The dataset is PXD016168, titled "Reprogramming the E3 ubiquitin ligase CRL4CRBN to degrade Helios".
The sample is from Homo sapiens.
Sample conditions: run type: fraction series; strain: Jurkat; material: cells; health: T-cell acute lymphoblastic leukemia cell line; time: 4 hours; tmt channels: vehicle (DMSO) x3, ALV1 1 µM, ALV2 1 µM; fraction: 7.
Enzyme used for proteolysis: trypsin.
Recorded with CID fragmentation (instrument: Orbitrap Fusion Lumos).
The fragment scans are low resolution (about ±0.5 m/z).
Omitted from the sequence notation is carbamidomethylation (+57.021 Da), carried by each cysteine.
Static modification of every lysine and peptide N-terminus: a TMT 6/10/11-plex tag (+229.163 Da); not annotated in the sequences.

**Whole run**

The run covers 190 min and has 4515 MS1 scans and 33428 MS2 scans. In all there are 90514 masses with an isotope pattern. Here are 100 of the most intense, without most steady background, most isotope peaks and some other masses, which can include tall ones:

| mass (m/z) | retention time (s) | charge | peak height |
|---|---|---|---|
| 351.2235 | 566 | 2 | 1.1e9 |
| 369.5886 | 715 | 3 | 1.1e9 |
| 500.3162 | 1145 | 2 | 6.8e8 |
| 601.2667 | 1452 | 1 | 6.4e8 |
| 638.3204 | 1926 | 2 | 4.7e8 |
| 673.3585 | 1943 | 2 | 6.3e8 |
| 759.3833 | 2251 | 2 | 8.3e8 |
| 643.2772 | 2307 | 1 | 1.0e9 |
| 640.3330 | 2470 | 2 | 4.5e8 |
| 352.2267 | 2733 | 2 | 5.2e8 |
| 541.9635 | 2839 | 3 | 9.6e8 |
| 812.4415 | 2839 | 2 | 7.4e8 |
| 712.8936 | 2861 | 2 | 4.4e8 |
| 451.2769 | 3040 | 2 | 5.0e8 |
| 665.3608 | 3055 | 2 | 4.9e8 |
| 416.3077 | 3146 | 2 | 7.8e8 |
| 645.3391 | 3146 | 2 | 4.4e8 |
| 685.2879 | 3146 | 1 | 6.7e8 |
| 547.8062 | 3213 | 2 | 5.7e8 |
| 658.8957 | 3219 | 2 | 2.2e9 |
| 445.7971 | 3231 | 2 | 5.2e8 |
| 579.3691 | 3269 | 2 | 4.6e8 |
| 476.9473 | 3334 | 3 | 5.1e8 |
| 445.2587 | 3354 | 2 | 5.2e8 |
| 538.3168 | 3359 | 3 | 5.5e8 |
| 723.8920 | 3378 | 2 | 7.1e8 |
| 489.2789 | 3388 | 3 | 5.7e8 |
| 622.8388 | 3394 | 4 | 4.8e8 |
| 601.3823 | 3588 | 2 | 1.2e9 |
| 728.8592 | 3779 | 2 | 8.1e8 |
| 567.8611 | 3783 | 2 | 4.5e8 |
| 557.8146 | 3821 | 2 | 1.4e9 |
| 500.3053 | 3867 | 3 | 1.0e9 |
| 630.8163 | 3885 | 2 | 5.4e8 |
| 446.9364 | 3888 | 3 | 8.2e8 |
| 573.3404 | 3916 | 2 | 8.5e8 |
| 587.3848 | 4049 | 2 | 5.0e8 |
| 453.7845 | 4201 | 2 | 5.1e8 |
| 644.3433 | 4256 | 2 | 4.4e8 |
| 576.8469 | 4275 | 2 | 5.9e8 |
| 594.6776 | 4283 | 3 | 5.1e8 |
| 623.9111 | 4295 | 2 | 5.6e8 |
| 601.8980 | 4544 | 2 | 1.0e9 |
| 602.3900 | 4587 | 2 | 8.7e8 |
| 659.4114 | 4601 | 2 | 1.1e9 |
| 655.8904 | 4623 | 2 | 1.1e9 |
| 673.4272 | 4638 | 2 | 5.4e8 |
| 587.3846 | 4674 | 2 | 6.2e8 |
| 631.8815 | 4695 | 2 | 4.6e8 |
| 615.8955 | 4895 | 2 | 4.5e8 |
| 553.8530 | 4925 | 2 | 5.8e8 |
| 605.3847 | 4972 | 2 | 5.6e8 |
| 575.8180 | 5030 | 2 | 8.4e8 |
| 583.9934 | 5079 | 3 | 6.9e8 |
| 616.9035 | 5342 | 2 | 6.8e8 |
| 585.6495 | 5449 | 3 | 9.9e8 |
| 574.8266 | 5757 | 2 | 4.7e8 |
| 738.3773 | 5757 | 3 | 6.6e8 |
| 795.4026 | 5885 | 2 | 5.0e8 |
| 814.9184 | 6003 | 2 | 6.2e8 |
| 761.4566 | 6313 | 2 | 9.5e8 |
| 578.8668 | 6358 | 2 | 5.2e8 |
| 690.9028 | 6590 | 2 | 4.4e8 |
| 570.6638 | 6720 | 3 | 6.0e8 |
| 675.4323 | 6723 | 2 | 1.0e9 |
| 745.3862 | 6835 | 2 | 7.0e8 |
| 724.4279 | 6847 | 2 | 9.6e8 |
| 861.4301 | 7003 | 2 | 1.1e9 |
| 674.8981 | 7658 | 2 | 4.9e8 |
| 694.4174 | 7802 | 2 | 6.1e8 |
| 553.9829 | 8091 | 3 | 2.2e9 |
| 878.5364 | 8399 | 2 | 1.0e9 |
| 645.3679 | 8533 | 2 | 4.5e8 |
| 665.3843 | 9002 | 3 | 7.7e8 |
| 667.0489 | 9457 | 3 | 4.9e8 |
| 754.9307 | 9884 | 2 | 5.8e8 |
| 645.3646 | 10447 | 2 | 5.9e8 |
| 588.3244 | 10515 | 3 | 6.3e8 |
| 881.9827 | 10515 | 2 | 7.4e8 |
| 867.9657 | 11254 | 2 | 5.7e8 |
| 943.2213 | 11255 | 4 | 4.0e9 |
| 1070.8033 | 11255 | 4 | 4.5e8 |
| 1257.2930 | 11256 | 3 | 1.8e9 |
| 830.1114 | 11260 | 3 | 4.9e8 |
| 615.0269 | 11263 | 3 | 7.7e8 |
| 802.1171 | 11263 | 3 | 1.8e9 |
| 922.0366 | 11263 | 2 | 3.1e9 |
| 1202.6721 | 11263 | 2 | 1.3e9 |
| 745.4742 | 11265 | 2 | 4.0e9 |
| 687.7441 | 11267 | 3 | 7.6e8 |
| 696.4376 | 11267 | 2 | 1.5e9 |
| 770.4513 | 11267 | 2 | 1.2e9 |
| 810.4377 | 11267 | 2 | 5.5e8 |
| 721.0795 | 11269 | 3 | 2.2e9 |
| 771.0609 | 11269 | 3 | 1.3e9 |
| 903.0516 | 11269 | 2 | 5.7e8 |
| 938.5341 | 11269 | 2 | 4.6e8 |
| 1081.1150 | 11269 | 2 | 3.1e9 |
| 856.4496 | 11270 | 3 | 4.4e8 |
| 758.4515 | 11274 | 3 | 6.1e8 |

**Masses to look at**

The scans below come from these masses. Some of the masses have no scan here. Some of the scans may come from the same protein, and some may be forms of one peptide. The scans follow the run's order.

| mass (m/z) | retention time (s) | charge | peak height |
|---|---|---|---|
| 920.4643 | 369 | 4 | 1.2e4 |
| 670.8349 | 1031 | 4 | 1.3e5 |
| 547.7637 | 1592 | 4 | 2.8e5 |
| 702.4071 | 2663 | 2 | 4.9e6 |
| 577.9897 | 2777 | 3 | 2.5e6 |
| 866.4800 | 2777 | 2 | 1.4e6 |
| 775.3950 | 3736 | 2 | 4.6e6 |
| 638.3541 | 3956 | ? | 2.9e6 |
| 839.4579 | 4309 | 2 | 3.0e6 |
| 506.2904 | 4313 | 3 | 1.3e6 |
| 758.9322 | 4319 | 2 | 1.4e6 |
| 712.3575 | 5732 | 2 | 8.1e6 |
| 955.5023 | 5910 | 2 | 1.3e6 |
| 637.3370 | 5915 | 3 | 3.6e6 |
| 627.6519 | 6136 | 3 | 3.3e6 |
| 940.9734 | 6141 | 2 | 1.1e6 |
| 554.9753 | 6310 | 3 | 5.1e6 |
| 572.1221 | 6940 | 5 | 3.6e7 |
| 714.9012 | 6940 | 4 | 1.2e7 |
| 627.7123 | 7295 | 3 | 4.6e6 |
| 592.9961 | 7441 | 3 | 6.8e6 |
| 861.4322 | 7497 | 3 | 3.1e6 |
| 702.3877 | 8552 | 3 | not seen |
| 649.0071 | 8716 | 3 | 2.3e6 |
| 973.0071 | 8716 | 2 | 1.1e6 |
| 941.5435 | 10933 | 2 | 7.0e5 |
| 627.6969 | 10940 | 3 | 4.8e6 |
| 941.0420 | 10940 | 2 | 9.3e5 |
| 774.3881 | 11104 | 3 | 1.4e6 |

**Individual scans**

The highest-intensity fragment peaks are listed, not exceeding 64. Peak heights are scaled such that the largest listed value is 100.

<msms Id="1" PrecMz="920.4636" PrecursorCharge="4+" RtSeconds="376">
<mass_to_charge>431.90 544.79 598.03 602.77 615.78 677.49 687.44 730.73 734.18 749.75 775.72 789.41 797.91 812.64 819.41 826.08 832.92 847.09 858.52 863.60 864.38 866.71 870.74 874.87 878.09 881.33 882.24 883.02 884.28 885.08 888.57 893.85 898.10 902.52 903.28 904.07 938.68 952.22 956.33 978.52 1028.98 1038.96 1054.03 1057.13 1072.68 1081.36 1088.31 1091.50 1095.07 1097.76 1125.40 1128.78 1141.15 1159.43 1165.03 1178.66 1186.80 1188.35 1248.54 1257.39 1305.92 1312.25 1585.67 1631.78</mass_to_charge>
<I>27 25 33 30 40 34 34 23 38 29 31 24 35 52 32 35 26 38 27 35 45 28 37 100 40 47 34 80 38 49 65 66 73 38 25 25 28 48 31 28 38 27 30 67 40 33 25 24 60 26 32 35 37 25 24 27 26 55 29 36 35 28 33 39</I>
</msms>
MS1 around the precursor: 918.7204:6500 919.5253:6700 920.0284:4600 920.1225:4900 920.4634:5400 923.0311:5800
Assignments: none
Proposed peptides: unassigned

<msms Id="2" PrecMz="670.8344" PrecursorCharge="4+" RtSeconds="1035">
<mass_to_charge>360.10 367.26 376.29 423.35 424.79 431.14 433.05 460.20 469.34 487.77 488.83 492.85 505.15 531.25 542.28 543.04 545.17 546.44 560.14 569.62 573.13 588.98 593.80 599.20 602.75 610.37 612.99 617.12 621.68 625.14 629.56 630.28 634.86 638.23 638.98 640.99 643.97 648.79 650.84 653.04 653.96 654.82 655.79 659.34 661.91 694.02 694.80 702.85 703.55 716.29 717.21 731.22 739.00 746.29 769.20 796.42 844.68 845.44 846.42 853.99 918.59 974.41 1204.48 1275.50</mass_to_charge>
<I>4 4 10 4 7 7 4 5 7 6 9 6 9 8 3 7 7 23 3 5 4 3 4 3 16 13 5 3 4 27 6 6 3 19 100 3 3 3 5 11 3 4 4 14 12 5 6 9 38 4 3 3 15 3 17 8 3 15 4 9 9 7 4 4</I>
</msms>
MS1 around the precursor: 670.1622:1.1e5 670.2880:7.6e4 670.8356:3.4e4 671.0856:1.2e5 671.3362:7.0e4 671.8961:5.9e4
Assignments: 703.55 y8 2+ | 546.44 y5 2+ | 638.23 b10 2+ | 602.75 b9 2+ | 739.00 y9 2+ | 845.44 b6 | 659.34 b4 | 610.37 y6 2+ | 376.29 y1 | 853.99 y11 2+ | 488.83 y4 2+ | 918.59 y12 2+ | 702.85 b11 2+ | 531.25 b3 | 796.42 y10 2+ | 424.79 y3 2+ | 460.20 b2 | 846.42 b6 M+1 | 716.29 b5 | 367.26 y2 2+ | 1204.48 b9 | 1275.50 b10
Proposed peptides:
1. TEAQGEEDDAEGQDQDKK, probability 0.99
From: Isoform 5 of AP-3 complex subunit delta-1 (AP3D1, O14617-5) (or a close relative)

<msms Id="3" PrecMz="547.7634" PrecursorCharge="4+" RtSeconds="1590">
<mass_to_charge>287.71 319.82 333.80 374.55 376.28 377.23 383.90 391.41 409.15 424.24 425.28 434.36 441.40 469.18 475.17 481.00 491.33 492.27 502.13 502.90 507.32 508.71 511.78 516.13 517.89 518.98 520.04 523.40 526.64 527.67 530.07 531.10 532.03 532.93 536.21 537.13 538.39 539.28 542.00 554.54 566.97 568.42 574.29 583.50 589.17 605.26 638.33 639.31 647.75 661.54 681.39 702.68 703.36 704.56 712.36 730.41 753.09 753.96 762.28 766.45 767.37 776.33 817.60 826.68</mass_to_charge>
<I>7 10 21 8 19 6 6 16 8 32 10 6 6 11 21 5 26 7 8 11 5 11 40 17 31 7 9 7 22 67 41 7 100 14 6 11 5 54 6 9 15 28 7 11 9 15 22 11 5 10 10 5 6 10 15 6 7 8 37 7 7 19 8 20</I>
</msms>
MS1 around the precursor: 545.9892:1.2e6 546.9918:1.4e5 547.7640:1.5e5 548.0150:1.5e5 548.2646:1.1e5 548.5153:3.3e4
Assignments: 762.28 y10 2+ | 424.24 b2 | 517.89 b11 3+ | 568.42 b8 2+ | 491.33 y2 | 638.33 y3 | 333.80 b4 2+ | 826.68 y11 2+ | 376.28 y1 | 776.33 b11 2+ | 391.41 b5 2+ | 537.13 b3 | 639.31 y3 M+1 | 425.28 b2 M+1 | 319.82 y3 2+ | 661.54 b9 2+ | 704.56 y9 2+ | 589.17 y12 3+ | 766.45 y4 | 492.27 y2 M+1 | 377.23 y1 M+1
Proposed peptides:
1. GHIEDCGHWTQM[Oxidation]DK, probability 0.99
From: Bifunctional epoxide hydrolase 2 (EPHX2, P34913)

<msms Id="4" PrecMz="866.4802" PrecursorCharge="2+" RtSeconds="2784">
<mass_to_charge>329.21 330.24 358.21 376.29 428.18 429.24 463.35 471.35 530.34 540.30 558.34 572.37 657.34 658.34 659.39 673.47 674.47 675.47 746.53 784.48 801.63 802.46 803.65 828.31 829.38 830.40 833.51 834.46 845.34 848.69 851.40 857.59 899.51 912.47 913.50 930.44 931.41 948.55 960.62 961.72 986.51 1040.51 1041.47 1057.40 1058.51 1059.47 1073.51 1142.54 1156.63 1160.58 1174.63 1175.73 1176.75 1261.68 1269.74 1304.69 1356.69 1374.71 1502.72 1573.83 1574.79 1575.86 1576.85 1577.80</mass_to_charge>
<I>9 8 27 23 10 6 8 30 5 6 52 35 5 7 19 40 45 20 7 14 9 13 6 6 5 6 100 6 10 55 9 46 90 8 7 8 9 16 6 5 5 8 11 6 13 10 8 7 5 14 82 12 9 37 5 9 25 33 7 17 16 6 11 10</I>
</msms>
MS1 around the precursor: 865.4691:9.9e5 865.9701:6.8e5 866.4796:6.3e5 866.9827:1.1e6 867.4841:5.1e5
Assignments: 833.51 y6 | 899.51 b6 | 1174.63 y9 | 558.34 b3 | 857.59 precursor-H2O 2+ | 1261.68 y10 | 572.37 y3 | 1374.71 y11 | 471.35 b2 | 358.21 b1 | 1356.69 b11 | 376.29 y1 | 659.39 y4 | 948.55 y7 | 1160.58 b9 | 784.48 b5 | 1175.73 y9 M+1 | 931.41 y7-NH3 | 930.44 y7-H2O | 1073.51 b8 | 1142.54 b9-H2O | 746.53 y5 | 540.30 b3-H2O | 834.46 y6 M+1 | 530.34 a3 | 986.51 b7 | 1156.63 y9-H2O
Proposed peptides:
1. QLSPEDSSSPVK, probability 0.99
From: Structure-specific endonuclease subunit EME1 (EME1, Q96AY2)

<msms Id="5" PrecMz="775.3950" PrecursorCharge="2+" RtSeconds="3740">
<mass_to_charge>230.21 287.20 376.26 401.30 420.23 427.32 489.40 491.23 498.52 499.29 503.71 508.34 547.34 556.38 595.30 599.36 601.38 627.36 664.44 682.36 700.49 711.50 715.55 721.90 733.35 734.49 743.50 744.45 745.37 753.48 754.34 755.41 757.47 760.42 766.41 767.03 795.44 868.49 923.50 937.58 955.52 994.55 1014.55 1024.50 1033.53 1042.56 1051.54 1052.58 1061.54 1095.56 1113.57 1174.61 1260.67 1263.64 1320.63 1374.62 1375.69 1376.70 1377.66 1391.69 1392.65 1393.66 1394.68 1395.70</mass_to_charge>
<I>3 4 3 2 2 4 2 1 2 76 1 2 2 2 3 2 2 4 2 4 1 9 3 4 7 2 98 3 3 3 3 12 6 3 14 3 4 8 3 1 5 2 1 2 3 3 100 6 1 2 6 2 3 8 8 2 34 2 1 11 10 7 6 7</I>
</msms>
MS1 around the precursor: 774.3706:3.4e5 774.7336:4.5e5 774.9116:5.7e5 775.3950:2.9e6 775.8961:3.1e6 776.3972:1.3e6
Assignments: 1051.54 y10 | 499.29 b3 | 1375.69 b12 | 766.41 precursor-H2O 2+ | 755.41 b6 | 1263.64 y12 | 868.49 b7 | 1052.58 y10 M+1 | 1113.57 b10 | 955.52 b8 | 682.36 y6 | 795.44 y7 | 287.20 b1 | 627.36 b5 | 1033.53 y10-H2O | 1042.56 b9 | 923.50 y8 | 595.30 y5 | 1260.67 b11 | 556.38 b4 | 1095.56 b10-H2O | 1024.50 b9-H2O | 420.23 y3-NH3 | 1376.70 b12 M+1 | 508.34 y4
Proposed peptides:
1. GPDGAQLSSAFDR, probability 0.99
From: Regulator of telomere elongation helicase 1 (RTEL1, Q9NZ71)

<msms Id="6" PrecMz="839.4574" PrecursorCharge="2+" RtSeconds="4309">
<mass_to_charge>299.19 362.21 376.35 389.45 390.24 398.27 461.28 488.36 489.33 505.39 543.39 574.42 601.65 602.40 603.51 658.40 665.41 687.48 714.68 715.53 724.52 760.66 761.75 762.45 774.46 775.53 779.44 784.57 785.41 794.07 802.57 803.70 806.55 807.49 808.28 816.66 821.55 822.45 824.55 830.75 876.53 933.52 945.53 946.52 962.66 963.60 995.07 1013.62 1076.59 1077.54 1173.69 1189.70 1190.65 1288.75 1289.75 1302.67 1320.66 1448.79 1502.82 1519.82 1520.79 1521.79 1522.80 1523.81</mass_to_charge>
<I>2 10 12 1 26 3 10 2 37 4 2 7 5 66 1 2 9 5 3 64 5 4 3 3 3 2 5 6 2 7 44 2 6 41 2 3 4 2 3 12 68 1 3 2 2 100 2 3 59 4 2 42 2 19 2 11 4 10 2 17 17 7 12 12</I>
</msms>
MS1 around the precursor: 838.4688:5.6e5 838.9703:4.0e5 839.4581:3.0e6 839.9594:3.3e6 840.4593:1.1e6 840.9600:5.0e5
Assignments: 963.60 y6 | 876.53 y5 | 602.40 b3 | 715.53 b4 | 1076.59 y7 | 802.57 b5 | 1189.70 y8 | 489.33 b2 | 390.24 b1 | 1288.75 y9 | 830.75 precursor-H2O 2+ | 376.35 y1 | 1302.67 b9 | 461.28 a2 | 362.21 a1 | 665.41 y3 | 574.42 a3 | 784.57 b5-H2O | 687.48 a4 | 779.44 y4 | 505.39 y2 | 1077.54 y7 M+1 | 945.53 y6-H2O | 1013.62 b7 | 774.46 a5 | 762.45 y4-NH3 | 1190.65 y8 M+1 | 803.70 b5 M+1 | 1173.69 b8 | 488.36 y2-NH3 | 1289.75 y9 M+1 | 785.41 b5-H2O M+1 | 603.51 b3 M+1
Proposed peptides:
1. CVIISPNCEK, probability 0.99
From: Selenocysteine insertion sequence-binding protein 2-like (SECISBP2L, Q93073) (or a close relative)

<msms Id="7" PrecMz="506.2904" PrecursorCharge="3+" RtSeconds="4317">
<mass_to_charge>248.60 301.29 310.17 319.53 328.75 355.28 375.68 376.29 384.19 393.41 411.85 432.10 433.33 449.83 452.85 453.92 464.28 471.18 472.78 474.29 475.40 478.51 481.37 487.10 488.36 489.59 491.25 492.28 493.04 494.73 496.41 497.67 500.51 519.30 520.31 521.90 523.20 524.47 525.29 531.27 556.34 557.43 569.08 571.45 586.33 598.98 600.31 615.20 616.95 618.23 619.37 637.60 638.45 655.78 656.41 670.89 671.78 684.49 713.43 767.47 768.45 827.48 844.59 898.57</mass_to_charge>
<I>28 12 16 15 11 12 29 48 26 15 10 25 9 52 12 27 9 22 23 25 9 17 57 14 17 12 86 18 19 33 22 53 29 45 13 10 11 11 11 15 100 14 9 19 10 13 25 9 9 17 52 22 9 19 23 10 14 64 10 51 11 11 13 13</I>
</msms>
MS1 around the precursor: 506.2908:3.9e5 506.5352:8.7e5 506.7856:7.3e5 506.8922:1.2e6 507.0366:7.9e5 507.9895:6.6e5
Assignments: 556.34 b3 | 491.25 y2 | 481.37 y6 2+ | 619.37 y3 | 449.83 b6 2+ | 767.47 b5 | 376.29 y1 | 384.19 b5 2+ | 474.29 y2-NH3 | 571.45 b8 2+ | 492.28 y2 M+1 | 531.27 y7 2+ | 557.43 b3 M+1 | 898.57 b6 | 301.29 a1 | 768.45 b5 M+1 | 475.40 y2-NH3 M+1
Proposed peptides:
1. VQVPNMQDK, probability 0.99
From: Splicing factor 3A subunit 1 (SF3A1, Q15459)

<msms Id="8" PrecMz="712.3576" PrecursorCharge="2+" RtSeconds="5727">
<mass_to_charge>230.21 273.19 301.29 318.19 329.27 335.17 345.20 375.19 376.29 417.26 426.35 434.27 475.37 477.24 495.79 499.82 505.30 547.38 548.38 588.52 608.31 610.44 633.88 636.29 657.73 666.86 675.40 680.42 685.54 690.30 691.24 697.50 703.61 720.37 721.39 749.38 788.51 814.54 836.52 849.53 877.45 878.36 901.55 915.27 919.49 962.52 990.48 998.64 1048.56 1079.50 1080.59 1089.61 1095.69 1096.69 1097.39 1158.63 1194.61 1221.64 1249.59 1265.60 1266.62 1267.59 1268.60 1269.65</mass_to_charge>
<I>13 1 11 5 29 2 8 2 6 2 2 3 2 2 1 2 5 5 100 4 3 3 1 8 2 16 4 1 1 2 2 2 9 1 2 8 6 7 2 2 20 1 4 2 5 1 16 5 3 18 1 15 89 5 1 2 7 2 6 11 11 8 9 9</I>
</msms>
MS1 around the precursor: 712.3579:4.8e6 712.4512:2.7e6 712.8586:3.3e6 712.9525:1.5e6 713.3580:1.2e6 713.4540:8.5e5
Assignments: 877.45 b5 | 1079.50 y8 | 990.48 b6 | 1089.61 b7 | 703.61 precursor-H2O 2+ | 749.38 b4 | 636.29 b3 | 345.20 b1 | 788.51 y6 | 1249.59 b8 | 919.49 y7 | 505.30 b2 | 318.19 y2-NH3 | 547.38 y4 | 675.40 y5 | 901.55 y7-H2O | 434.27 y3 | 608.31 a3 | 477.24 a2 | 335.17 y2 | 878.36 b5 M+1 | 1080.59 y8 M+1
Proposed peptides:
1. DCMLQIVCR, probability 0.99
From: Pleckstrin homology domain-containing family B member 2 (PLEKHB2, Q96CS7)

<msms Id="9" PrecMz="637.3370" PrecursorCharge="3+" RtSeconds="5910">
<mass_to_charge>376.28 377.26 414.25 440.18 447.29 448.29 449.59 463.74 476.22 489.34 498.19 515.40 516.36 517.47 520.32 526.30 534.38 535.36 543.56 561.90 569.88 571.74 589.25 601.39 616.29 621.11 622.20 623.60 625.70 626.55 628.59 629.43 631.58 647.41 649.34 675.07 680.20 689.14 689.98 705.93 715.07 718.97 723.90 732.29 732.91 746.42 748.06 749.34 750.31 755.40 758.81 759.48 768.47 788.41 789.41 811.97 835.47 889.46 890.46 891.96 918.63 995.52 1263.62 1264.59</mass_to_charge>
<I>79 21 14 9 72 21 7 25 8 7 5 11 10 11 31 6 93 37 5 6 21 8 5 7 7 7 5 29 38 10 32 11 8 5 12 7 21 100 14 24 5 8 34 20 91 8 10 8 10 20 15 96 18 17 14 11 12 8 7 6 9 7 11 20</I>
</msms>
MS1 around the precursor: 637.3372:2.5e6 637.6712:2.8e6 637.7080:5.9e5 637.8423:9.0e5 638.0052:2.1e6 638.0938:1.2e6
Assignments: 689.14 b11 2+ | 534.38 y3 | 376.28 y1 | 447.29 y2 | 535.36 y3 M+1 | 448.29 y2 M+1 | 377.26 y1 M+1 | 1264.59 y10-H2O | 732.29 b12 2+ | 788.41 b5 | 1263.62 b10 | 517.47 b8 2+ | 515.40 b3 | 889.46 b6 | 561.90 y9 2+ | 647.41 y4
Proposed peptides:
1. DGLLCTGSDDLSAK, probability 0.99
From: F-box/WD repeat-containing protein 2 (FBXW2, Q9UKT8)

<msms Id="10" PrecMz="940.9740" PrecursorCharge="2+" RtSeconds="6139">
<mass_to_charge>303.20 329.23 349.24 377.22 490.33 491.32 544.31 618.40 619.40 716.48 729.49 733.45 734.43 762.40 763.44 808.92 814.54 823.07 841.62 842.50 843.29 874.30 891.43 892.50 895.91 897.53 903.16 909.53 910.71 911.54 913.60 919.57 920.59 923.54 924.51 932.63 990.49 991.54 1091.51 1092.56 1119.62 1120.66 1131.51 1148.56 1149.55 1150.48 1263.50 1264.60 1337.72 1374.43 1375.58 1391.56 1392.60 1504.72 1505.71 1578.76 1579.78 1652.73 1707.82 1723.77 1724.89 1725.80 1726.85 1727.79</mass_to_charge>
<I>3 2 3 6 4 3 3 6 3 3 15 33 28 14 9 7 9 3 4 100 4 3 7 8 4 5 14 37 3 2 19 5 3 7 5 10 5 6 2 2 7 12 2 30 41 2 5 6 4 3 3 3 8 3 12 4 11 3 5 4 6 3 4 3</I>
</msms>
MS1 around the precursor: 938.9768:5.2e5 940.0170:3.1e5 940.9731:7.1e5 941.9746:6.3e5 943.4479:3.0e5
Assignments: 733.45 b4 | 1148.56 y10 | 762.40 y6 | 1119.62 b8 | 377.22 b1 | 618.40 b3 | 1263.50 y11 | 490.33 b2 | 1578.76 b12 | 303.20 y2 | 1504.72 y13 | 1391.56 y12 | 716.48 b4-NH3 | 349.24 a1 | 1131.51 y10-NH3 | 1091.51 y9
Proposed peptides:
1. FLQDGTVEGCLEQR, probability 0.99
From: C2 domain-containing protein 5 (C2CD5, Q86YS7)

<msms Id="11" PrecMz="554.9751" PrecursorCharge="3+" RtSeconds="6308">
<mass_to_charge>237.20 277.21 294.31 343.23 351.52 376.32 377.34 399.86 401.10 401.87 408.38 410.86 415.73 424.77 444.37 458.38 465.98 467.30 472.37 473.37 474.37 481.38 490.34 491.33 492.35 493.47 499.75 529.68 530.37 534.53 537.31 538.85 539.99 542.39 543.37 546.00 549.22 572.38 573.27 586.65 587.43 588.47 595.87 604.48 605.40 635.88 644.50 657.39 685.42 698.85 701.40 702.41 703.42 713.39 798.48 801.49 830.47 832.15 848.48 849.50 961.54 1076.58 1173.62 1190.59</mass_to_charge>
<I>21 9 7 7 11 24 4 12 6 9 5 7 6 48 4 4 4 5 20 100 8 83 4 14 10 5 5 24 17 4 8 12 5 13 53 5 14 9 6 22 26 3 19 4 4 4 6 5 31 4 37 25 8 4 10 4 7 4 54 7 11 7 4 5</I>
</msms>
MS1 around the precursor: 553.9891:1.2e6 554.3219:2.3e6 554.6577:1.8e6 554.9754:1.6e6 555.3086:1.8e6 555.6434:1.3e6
Assignments: 473.37 y2 | 481.38 b6 2+ | 848.48 b5 | 424.77 b5 2+ | 701.40 b4 | 685.42 y4-NH3 | 587.43 y3 | 702.41 y4 | 376.32 y1 | 237.20 y2 2+ | 472.37 b6-H2O 2+ | 595.87 b8 2+ | 549.22 precursor-H2O 3+ | 538.85 b7 2+ | 961.54 b6 | 798.48 y5-NH3 | 572.38 b3 | 703.42 y4 M+1 | 537.31 y7-H2O 2+ | 474.37 y2 M+1 | 294.31 y3 2+ | 830.47 b5-H2O | 1076.58 b7 | 849.50 b5 M+1 | 644.50 b9 2+ | 415.73 b5-H2O 2+ | 408.38 y5 2+ | 1190.59 b8 | 1173.62 b8-NH3 | 444.37 b2 | 377.34 y1 M+1 | 588.47 y3 M+1
Proposed peptides:
1. DVQEFIDNPK, probability 0.99
From: Mitochondrial chaperone BCS1 (BCS1L, Q9Y276)

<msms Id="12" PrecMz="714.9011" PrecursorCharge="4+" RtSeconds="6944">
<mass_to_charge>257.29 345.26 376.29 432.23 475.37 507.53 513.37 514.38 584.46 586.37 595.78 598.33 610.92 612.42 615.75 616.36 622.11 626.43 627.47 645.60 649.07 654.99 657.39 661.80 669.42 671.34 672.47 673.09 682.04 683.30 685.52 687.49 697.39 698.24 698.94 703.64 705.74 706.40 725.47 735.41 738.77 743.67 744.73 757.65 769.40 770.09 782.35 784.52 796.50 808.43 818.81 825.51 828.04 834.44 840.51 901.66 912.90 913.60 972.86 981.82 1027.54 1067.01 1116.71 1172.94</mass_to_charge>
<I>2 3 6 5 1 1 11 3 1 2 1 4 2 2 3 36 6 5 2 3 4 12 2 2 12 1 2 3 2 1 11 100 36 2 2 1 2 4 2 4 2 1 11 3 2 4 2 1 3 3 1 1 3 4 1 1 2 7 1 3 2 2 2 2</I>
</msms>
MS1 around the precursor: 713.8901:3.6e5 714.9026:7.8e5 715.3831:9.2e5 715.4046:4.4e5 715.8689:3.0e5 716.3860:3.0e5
Assignments: 654.99 b15 3+ | 513.37 y2 | 744.73 b18 3+ | 685.52 a4 | 913.60 b6 | 622.11 y9 2+ | 376.29 y1 | 626.43 y3 | 981.82 b15 2+ | 514.38 y2 M+1 | 757.65 b11 2+ | 796.50 y5 | 912.90 b14 2+ | 725.47 y4 | 672.47 y10 2+ | 627.47 y3 M+1
Proposed peptides:
1. LQLEAENYEGHTPLHVAVIHK, probability 0.99
From: NF-kappa-B inhibitor beta (NFKBIB, Q15653)

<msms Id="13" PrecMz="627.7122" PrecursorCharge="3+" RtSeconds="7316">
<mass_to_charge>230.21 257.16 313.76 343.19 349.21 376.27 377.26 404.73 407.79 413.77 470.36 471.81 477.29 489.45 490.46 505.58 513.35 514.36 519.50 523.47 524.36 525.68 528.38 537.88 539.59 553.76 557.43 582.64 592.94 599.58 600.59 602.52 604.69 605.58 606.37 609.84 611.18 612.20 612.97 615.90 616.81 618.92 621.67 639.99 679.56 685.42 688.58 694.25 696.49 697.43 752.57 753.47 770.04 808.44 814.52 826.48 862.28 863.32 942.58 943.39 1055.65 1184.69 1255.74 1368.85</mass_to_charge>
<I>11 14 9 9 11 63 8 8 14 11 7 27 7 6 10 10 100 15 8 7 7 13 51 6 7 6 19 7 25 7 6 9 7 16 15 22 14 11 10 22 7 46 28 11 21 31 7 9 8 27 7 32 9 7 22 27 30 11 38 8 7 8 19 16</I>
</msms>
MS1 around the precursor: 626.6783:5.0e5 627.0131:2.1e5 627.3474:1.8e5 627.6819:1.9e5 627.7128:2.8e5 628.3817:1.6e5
Assignments: 513.35 y2 | 376.27 y1 | 528.38 b7 2+ | 942.58 b6 | 753.47 b11 2+ | 685.42 b4 | 471.81 b6 2+ | 826.48 y5 | 697.43 y4 | 592.94 b8 2+ | 814.52 b5 | 679.56 y4-H2O | 1255.74 b9 | 557.43 b3 | 1368.85 b10 | 514.36 y2 M+1 | 257.16 y2 2+ | 407.79 b5 2+ | 413.77 y5 2+ | 349.21 y4 2+ | 313.76 y3 2+ | 770.04 y11 2+ | 343.19 b1 | 377.26 y1 M+1 | 519.50 b7-H2O 2+ | 1184.69 b8 | 943.39 b6 M+1 | 808.44 y5-H2O | 1055.65 b7 | 470.36 y6 2+
Proposed peptides:
1. ITLQEQIEAIHK, probability 0.99
From: Splicing factor 3A subunit 1 (SF3A1, Q15459)

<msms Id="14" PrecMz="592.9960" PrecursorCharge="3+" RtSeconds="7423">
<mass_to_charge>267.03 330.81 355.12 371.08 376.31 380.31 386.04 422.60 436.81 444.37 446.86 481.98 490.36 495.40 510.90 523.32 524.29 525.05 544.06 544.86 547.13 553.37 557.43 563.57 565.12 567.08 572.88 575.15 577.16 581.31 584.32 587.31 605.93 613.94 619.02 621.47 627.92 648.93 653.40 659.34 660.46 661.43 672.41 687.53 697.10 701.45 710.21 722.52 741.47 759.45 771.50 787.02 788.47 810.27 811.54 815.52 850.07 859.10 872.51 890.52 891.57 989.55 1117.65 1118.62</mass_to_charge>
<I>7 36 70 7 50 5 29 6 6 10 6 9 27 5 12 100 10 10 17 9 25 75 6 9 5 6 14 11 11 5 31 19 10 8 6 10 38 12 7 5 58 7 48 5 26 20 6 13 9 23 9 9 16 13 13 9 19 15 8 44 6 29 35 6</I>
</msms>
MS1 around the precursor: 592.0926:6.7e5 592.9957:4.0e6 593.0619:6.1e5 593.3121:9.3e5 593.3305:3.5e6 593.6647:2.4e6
Assignments: 523.32 y2 | 553.37 y7 2+ | 660.46 y3 | 376.31 y1 | 672.41 b4 | 890.52 b6 | 627.92 b9 2+ | 330.81 y3 2+ | 1117.65 b8 | 989.55 b7 | 759.45 b5 | 587.31 precursor-H2O 3+ | 788.47 y4 | 444.37 y5 2+ | 524.29 y2 M+1 | 771.50 y4-NH3 | 741.47 b5-H2O | 872.51 b6-H2O | 661.43 y3 M+1 | 619.02 b9-H2O 2+ | 557.43 b3 | 891.57 b6 M+1 | 436.81 b6-H2O 2+ | 710.21 y10 2+ | 1118.62 b8 M+1 | 380.31 b5 2+ | 495.40 b7 2+
Proposed peptides:
1. EVVDSMVQHFK, probability 0.99
From: Protein argonaute-3 (AGO3, Q9H9G7)

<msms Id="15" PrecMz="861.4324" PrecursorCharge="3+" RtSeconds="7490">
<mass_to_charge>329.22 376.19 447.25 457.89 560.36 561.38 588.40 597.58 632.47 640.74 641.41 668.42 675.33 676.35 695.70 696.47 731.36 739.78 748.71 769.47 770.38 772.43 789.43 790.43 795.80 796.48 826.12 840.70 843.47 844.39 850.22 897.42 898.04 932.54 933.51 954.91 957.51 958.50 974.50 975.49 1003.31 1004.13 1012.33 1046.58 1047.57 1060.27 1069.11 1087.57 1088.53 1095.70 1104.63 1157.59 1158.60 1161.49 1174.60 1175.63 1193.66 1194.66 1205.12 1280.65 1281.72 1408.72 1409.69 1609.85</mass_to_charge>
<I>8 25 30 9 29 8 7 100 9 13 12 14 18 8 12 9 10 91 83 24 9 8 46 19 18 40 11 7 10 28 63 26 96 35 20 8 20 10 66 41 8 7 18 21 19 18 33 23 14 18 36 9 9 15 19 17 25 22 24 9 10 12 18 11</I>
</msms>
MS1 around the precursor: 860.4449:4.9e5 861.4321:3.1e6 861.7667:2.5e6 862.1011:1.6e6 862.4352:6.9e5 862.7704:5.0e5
Assignments: 597.58 b9 2+ or b4 | 748.71 b12 2+ | 974.50 y9 | 789.43 y7 | 975.49 y9 M+1 | 932.54 b7 | 447.25 y4 | 560.36 y5 | 897.42 b15 2+ | 1193.66 b9 | 376.19 y3 | 769.47 b6 | 1087.57 y10 | 1194.66 b9 M+1 | 1046.58 b8 | 957.51 y9-NH3 | 933.51 b7 M+1 | 790.43 y7 M+1 | 1174.60 y11 | 1012.33 b17 2+ | 675.33 y6 | 1161.49 b20 2+ | 668.42 b5 | 1088.53 y10 M+1 | 1408.72 b11 | 826.12 y15 2+ | 843.47 y8-NH3 | 958.50 y9-NH3 M+1 | 1280.65 b10 | 770.38 b6 M+1 | 1157.59 y11-NH3 | 329.22 b1 | 954.91 b16 2+ | 676.35 y6 M+1 | 561.38 y5 M+1 | 772.43 y7-NH3
Proposed peptides:
1. VGPNATYNFSQSLNANDLANSR, probability 0.99
From: Melanoma-associated antigen D1 (MAGED1, Q9Y5V3)

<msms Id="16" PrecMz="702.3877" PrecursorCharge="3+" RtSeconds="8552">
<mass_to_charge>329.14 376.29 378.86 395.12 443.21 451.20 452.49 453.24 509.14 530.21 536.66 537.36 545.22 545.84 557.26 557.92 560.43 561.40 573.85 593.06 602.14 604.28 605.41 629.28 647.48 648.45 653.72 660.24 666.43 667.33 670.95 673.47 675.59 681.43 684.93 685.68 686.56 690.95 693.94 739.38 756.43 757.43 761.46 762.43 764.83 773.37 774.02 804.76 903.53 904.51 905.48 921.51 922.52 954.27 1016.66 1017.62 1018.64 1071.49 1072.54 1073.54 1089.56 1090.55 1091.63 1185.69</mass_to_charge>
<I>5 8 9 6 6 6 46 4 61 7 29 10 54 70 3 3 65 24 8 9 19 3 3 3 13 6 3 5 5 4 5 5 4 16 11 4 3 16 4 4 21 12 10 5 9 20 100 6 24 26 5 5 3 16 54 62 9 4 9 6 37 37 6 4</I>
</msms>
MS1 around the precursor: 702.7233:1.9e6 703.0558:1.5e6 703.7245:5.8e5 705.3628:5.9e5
Assignments: 560.43 y3 | 509.14 b8 2+ | 1016.66 b8 | 545.22 y8 2+ | 452.49 b7 2+ | 1089.56 y8 | 904.51 y6-NH3 | 903.53 b7 | 561.40 y3 M+1 | 756.43 b6 | 773.37 b13 2+ | 602.14 y9 2+ | 647.48 y4 | 757.43 b6 M+1 | 761.46 y5 | 593.06 b10 2+ or y9-H2O 2+ | 1072.54 y8-NH3 | 378.86 b6 2+ | 376.29 y1 | 648.45 y4 M+1 | 1073.54 y8-NH3 M+1 | 762.43 y5 M+1 | 921.51 y6 | 905.48 y6-NH3 M+1 | 675.59 y10 2+ | 557.26 b9 2+ | 922.52 y6 M+1
Proposed peptides:
1. LSSPAAFLPACNSPSK, probability 0.99
From: C2 domain-containing protein 5 (C2CD5, Q86YS7)

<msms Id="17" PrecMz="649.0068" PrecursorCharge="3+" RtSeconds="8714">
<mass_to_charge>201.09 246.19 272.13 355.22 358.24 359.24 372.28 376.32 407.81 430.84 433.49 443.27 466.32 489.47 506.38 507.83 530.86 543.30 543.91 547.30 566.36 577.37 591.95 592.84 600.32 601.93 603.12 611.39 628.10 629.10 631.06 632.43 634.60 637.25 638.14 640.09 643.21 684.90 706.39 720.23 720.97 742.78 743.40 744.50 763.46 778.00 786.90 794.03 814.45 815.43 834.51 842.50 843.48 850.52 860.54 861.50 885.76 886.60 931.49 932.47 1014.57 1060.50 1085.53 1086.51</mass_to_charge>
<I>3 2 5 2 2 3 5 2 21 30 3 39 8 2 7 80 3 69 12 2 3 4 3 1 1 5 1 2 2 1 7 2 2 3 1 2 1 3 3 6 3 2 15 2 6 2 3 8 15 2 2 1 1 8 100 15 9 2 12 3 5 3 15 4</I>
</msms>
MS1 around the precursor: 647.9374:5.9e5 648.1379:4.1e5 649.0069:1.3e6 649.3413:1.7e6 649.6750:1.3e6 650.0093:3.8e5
Assignments: 860.54 y8 | 507.83 b8 2+ | 543.30 b9 2+ | 443.27 b7 2+ | 430.84 y8 2+ | 407.81 b6 2+ | 814.45 b6 | 861.50 y8 M+1 | 743.40 b5 | 1085.53 b9 | 931.49 y9 | 885.76 b16 2+ | 466.32 y9 2+ | 794.03 b14 2+ | 850.52 b15 2+ | 506.38 y4 | 763.46 y7 | 601.93 y12 2+ | 1014.57 b8 | 577.37 y5 | 1086.51 b9 M+1 | 1060.50 y10 | 684.90 b12 2+ | 566.36 y11 2+ | 591.95 b10 2+ | 932.47 y9 M+1 | 706.39 y6 | 359.24 y3 | 530.86 y10 2+ | 547.30 b3 | 744.50 b5 M+1 | 815.43 b6 M+1
Proposed peptides:
1. AMDPVAAEAPGEAFLAR, probability 0.99
From: Serine/threonine-protein kinase 35 (STK35, Q8TDR2)

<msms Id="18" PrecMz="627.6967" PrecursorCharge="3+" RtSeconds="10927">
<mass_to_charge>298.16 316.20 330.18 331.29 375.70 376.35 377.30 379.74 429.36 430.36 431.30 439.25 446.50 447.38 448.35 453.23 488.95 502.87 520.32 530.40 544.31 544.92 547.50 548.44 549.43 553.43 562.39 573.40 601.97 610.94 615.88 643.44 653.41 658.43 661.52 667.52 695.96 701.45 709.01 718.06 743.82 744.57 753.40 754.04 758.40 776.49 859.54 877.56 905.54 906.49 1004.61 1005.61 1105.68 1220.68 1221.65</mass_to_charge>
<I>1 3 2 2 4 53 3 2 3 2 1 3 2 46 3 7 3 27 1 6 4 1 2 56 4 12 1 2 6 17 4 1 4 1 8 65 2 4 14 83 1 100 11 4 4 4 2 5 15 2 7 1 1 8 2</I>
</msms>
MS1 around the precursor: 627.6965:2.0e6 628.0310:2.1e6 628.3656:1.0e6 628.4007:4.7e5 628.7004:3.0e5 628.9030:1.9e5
Assignments: 744.57 b12-H2O 2+ | 718.06 b11 2+ | 667.52 b10 2+ | 548.44 y3 | 376.35 y1 | 447.38 y2 | 502.87 b7 2+ | 610.94 b9 2+ | 905.54 b6 | 709.01 b11-H2O 2+ | 553.43 b8 2+ or y8-H2O 2+ | 1220.68 b9 | 661.52 y4 | 453.23 b6 2+ | 1004.61 b7 | 530.40 y3-H2O | 601.97 b9-H2O 2+ | 877.56 y6 | 758.40 b5 | 776.49 y5 | 549.43 y3 M+1 | 701.45 b4 | 544.31 b8-H2O 2+ | 448.35 y2 M+1 | 439.25 y6 2+ | 377.30 y1 M+1 | 429.36 y2-H2O | 488.95 y7 2+ | 573.40 b3 | 906.49 b6 M+1 | 1221.65 b9 M+1 | 1105.68 b8 | 1005.61 b7 M+1
Proposed peptides:
1. ETLQGFVTDITAK, probability 0.99
From: Structure-specific endonuclease subunit EME1 (EME1, Q96AY2)

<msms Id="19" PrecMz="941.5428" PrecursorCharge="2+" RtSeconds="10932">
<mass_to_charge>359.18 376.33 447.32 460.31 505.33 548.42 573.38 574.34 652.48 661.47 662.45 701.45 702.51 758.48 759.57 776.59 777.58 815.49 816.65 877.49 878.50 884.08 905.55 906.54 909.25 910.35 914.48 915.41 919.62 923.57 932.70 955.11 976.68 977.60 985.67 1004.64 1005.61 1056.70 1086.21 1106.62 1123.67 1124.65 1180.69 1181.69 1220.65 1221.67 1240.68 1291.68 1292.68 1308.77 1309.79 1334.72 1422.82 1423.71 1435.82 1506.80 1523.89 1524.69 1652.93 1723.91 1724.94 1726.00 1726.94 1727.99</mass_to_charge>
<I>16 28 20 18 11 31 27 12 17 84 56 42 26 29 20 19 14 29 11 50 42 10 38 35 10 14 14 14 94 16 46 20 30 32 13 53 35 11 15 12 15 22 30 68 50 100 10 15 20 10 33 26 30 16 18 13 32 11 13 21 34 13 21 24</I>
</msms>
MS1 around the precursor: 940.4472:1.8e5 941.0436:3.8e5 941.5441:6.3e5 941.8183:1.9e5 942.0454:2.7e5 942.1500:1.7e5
Assignments: 661.47 y4 | 1004.64 b7 | 1220.65 b9 | 877.49 y6 | 701.45 b4 | 905.55 b6 | 1005.61 b7 M+1 | 548.42 y3 | 976.68 y7 | 1180.69 y9 | 758.48 b5 | 376.33 y1 | 573.38 b3 | 447.32 y2 | 776.59 y5 | 460.31 b2 | 359.18 b1 | 1291.68 y10-NH3 | 1123.67 y8 | 574.34 b3 M+1 | 1106.62 y8-NH3 | 1308.77 y10
Proposed peptides:
1. ETLQGFVTDITAK isolated at M+1, probability 0.90
2. ETLQ[Deamidated]GFVTDITAK, probability 0.10
From: Structure-specific endonuclease subunit EME1 (EME1, Q96AY2)

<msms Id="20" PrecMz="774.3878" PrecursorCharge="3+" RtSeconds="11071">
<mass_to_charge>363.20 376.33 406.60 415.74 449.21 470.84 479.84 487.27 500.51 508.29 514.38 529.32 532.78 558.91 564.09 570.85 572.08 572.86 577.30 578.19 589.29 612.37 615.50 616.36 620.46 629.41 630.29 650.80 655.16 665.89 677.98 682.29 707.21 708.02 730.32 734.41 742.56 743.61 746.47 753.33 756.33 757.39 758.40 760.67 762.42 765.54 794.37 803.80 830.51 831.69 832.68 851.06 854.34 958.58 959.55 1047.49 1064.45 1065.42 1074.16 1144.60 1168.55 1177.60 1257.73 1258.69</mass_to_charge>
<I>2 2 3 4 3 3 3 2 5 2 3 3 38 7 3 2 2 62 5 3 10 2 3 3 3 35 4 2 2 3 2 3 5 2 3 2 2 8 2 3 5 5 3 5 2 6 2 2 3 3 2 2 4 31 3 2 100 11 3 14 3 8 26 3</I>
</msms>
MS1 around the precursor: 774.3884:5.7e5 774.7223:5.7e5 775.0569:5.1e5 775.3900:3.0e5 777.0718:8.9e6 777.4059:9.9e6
Assignments: 1064.45 y8 | 572.86 b8 2+ | 532.78 y8 2+ | 629.41 b9 2+ | 958.58 b7 | 1257.73 b9 | 1144.60 b8 | 1065.42 y8 M+1 | 589.29 y9 2+ | 743.61 b5 | 1177.60 y9 | 707.21 y5 | 854.34 y6 | 1258.69 b9 M+1 | 449.21 y3 | 830.51 b6 | 1074.16 b16 2+ | 682.29 y10 2+ | 529.32 b3 | 959.55 b7 M+1 | 746.47 y11 2+ | 708.02 y5 M+1
Proposed peptides:
1. GEITLSQWIPLM[Oxidation]EENCR, probability 0.99
From: Bifunctional epoxide hydrolase 2 (EPHX2, P34913)

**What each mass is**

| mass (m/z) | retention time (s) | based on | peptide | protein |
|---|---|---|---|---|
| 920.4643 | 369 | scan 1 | unlabelled | - |
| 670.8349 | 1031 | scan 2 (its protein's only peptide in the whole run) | TEAQGEEDDAEGQDQDKK | AP3D1 (or a close relative) (rests on one peptide) |
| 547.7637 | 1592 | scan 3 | GHIEDCGHWTQM[Oxidation]DK | EPHX2 |
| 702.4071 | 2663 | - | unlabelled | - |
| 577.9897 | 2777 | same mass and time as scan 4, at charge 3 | QLSPEDSSSPVK | EME1 |
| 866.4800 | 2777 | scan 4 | QLSPEDSSSPVK | EME1 |
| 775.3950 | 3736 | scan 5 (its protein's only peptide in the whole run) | GPDGAQLSSAFDR | RTEL1 (rests on one peptide) |
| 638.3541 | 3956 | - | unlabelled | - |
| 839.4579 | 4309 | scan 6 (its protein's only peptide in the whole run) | CVIISPNCEK | SECISBP2L (or a close relative) (rests on one peptide) |
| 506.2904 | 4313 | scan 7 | VQVPNMQDK | SF3A1 |
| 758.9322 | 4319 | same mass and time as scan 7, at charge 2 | VQVPNMQDK | SF3A1 |
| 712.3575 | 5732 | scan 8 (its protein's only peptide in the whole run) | DCMLQIVCR | PLEKHB2 (rests on one peptide) |
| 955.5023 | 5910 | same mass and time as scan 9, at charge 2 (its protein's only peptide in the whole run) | DGLLCTGSDDLSAK | FBXW2 (rests on one peptide) |
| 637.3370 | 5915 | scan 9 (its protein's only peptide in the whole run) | DGLLCTGSDDLSAK | FBXW2 (rests on one peptide) |
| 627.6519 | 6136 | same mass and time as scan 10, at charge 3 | FLQDGTVEGCLEQR | C2CD5 |
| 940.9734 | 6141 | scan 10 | FLQDGTVEGCLEQR | C2CD5 |
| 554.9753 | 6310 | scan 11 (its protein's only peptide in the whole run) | DVQEFIDNPK | BCS1L (rests on one peptide) |
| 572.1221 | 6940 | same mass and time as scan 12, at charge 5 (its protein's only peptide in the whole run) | LQLEAENYEGHTPLHVAVIHK | NFKBIB (rests on one peptide) |
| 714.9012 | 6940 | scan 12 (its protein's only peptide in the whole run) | LQLEAENYEGHTPLHVAVIHK | NFKBIB (rests on one peptide) |
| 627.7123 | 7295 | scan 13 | ITLQEQIEAIHK | SF3A1 |
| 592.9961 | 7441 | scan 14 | EVVDSMVQHFK | AGO3 |
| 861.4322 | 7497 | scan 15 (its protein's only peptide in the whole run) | VGPNATYNFSQSLNANDLANSR | MAGED1 (rests on one peptide) |
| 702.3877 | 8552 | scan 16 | LSSPAAFLPACNSPSK | C2CD5 |
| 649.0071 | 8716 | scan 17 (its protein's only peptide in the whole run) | AMDPVAAEAPGEAFLAR | STK35 (rests on one peptide) |
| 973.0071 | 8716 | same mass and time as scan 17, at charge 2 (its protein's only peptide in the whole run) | AMDPVAAEAPGEAFLAR | STK35 (rests on one peptide) |
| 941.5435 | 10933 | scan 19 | ETLQGFVTDITAK isolated at M+1 | EME1 |
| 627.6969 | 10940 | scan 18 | ETLQGFVTDITAK | EME1 |
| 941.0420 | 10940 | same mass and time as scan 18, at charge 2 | ETLQGFVTDITAK | EME1 |
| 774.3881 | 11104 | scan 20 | GEITLSQWIPLM[Oxidation]EENCR | EPHX2 |

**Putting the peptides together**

- Scans 3 and 20: 2 peptides of Bifunctional epoxide hydrolase 2 (EPHX2, P34913). These scans cover residues 56-72 and 517-530 of its 555 residues.
- Scans 4, 18 and 19: 2 peptides of Structure-specific endonuclease subunit EME1 (EME1, Q96AY2). These scans cover residues 109-120 and 341-353 of its 570 residues.
- Scans 7 and 13: 2 peptides of Splicing factor 3A subunit 1 (SF3A1, Q15459). These scans cover residues 520-531 and 709-717 of its 793 residues.
- Scans 10 and 16: 2 peptides of C2 domain-containing protein 5 (C2CD5, Q86YS7). These scans cover residues 248-263 and 440-453 of its 1000 residues.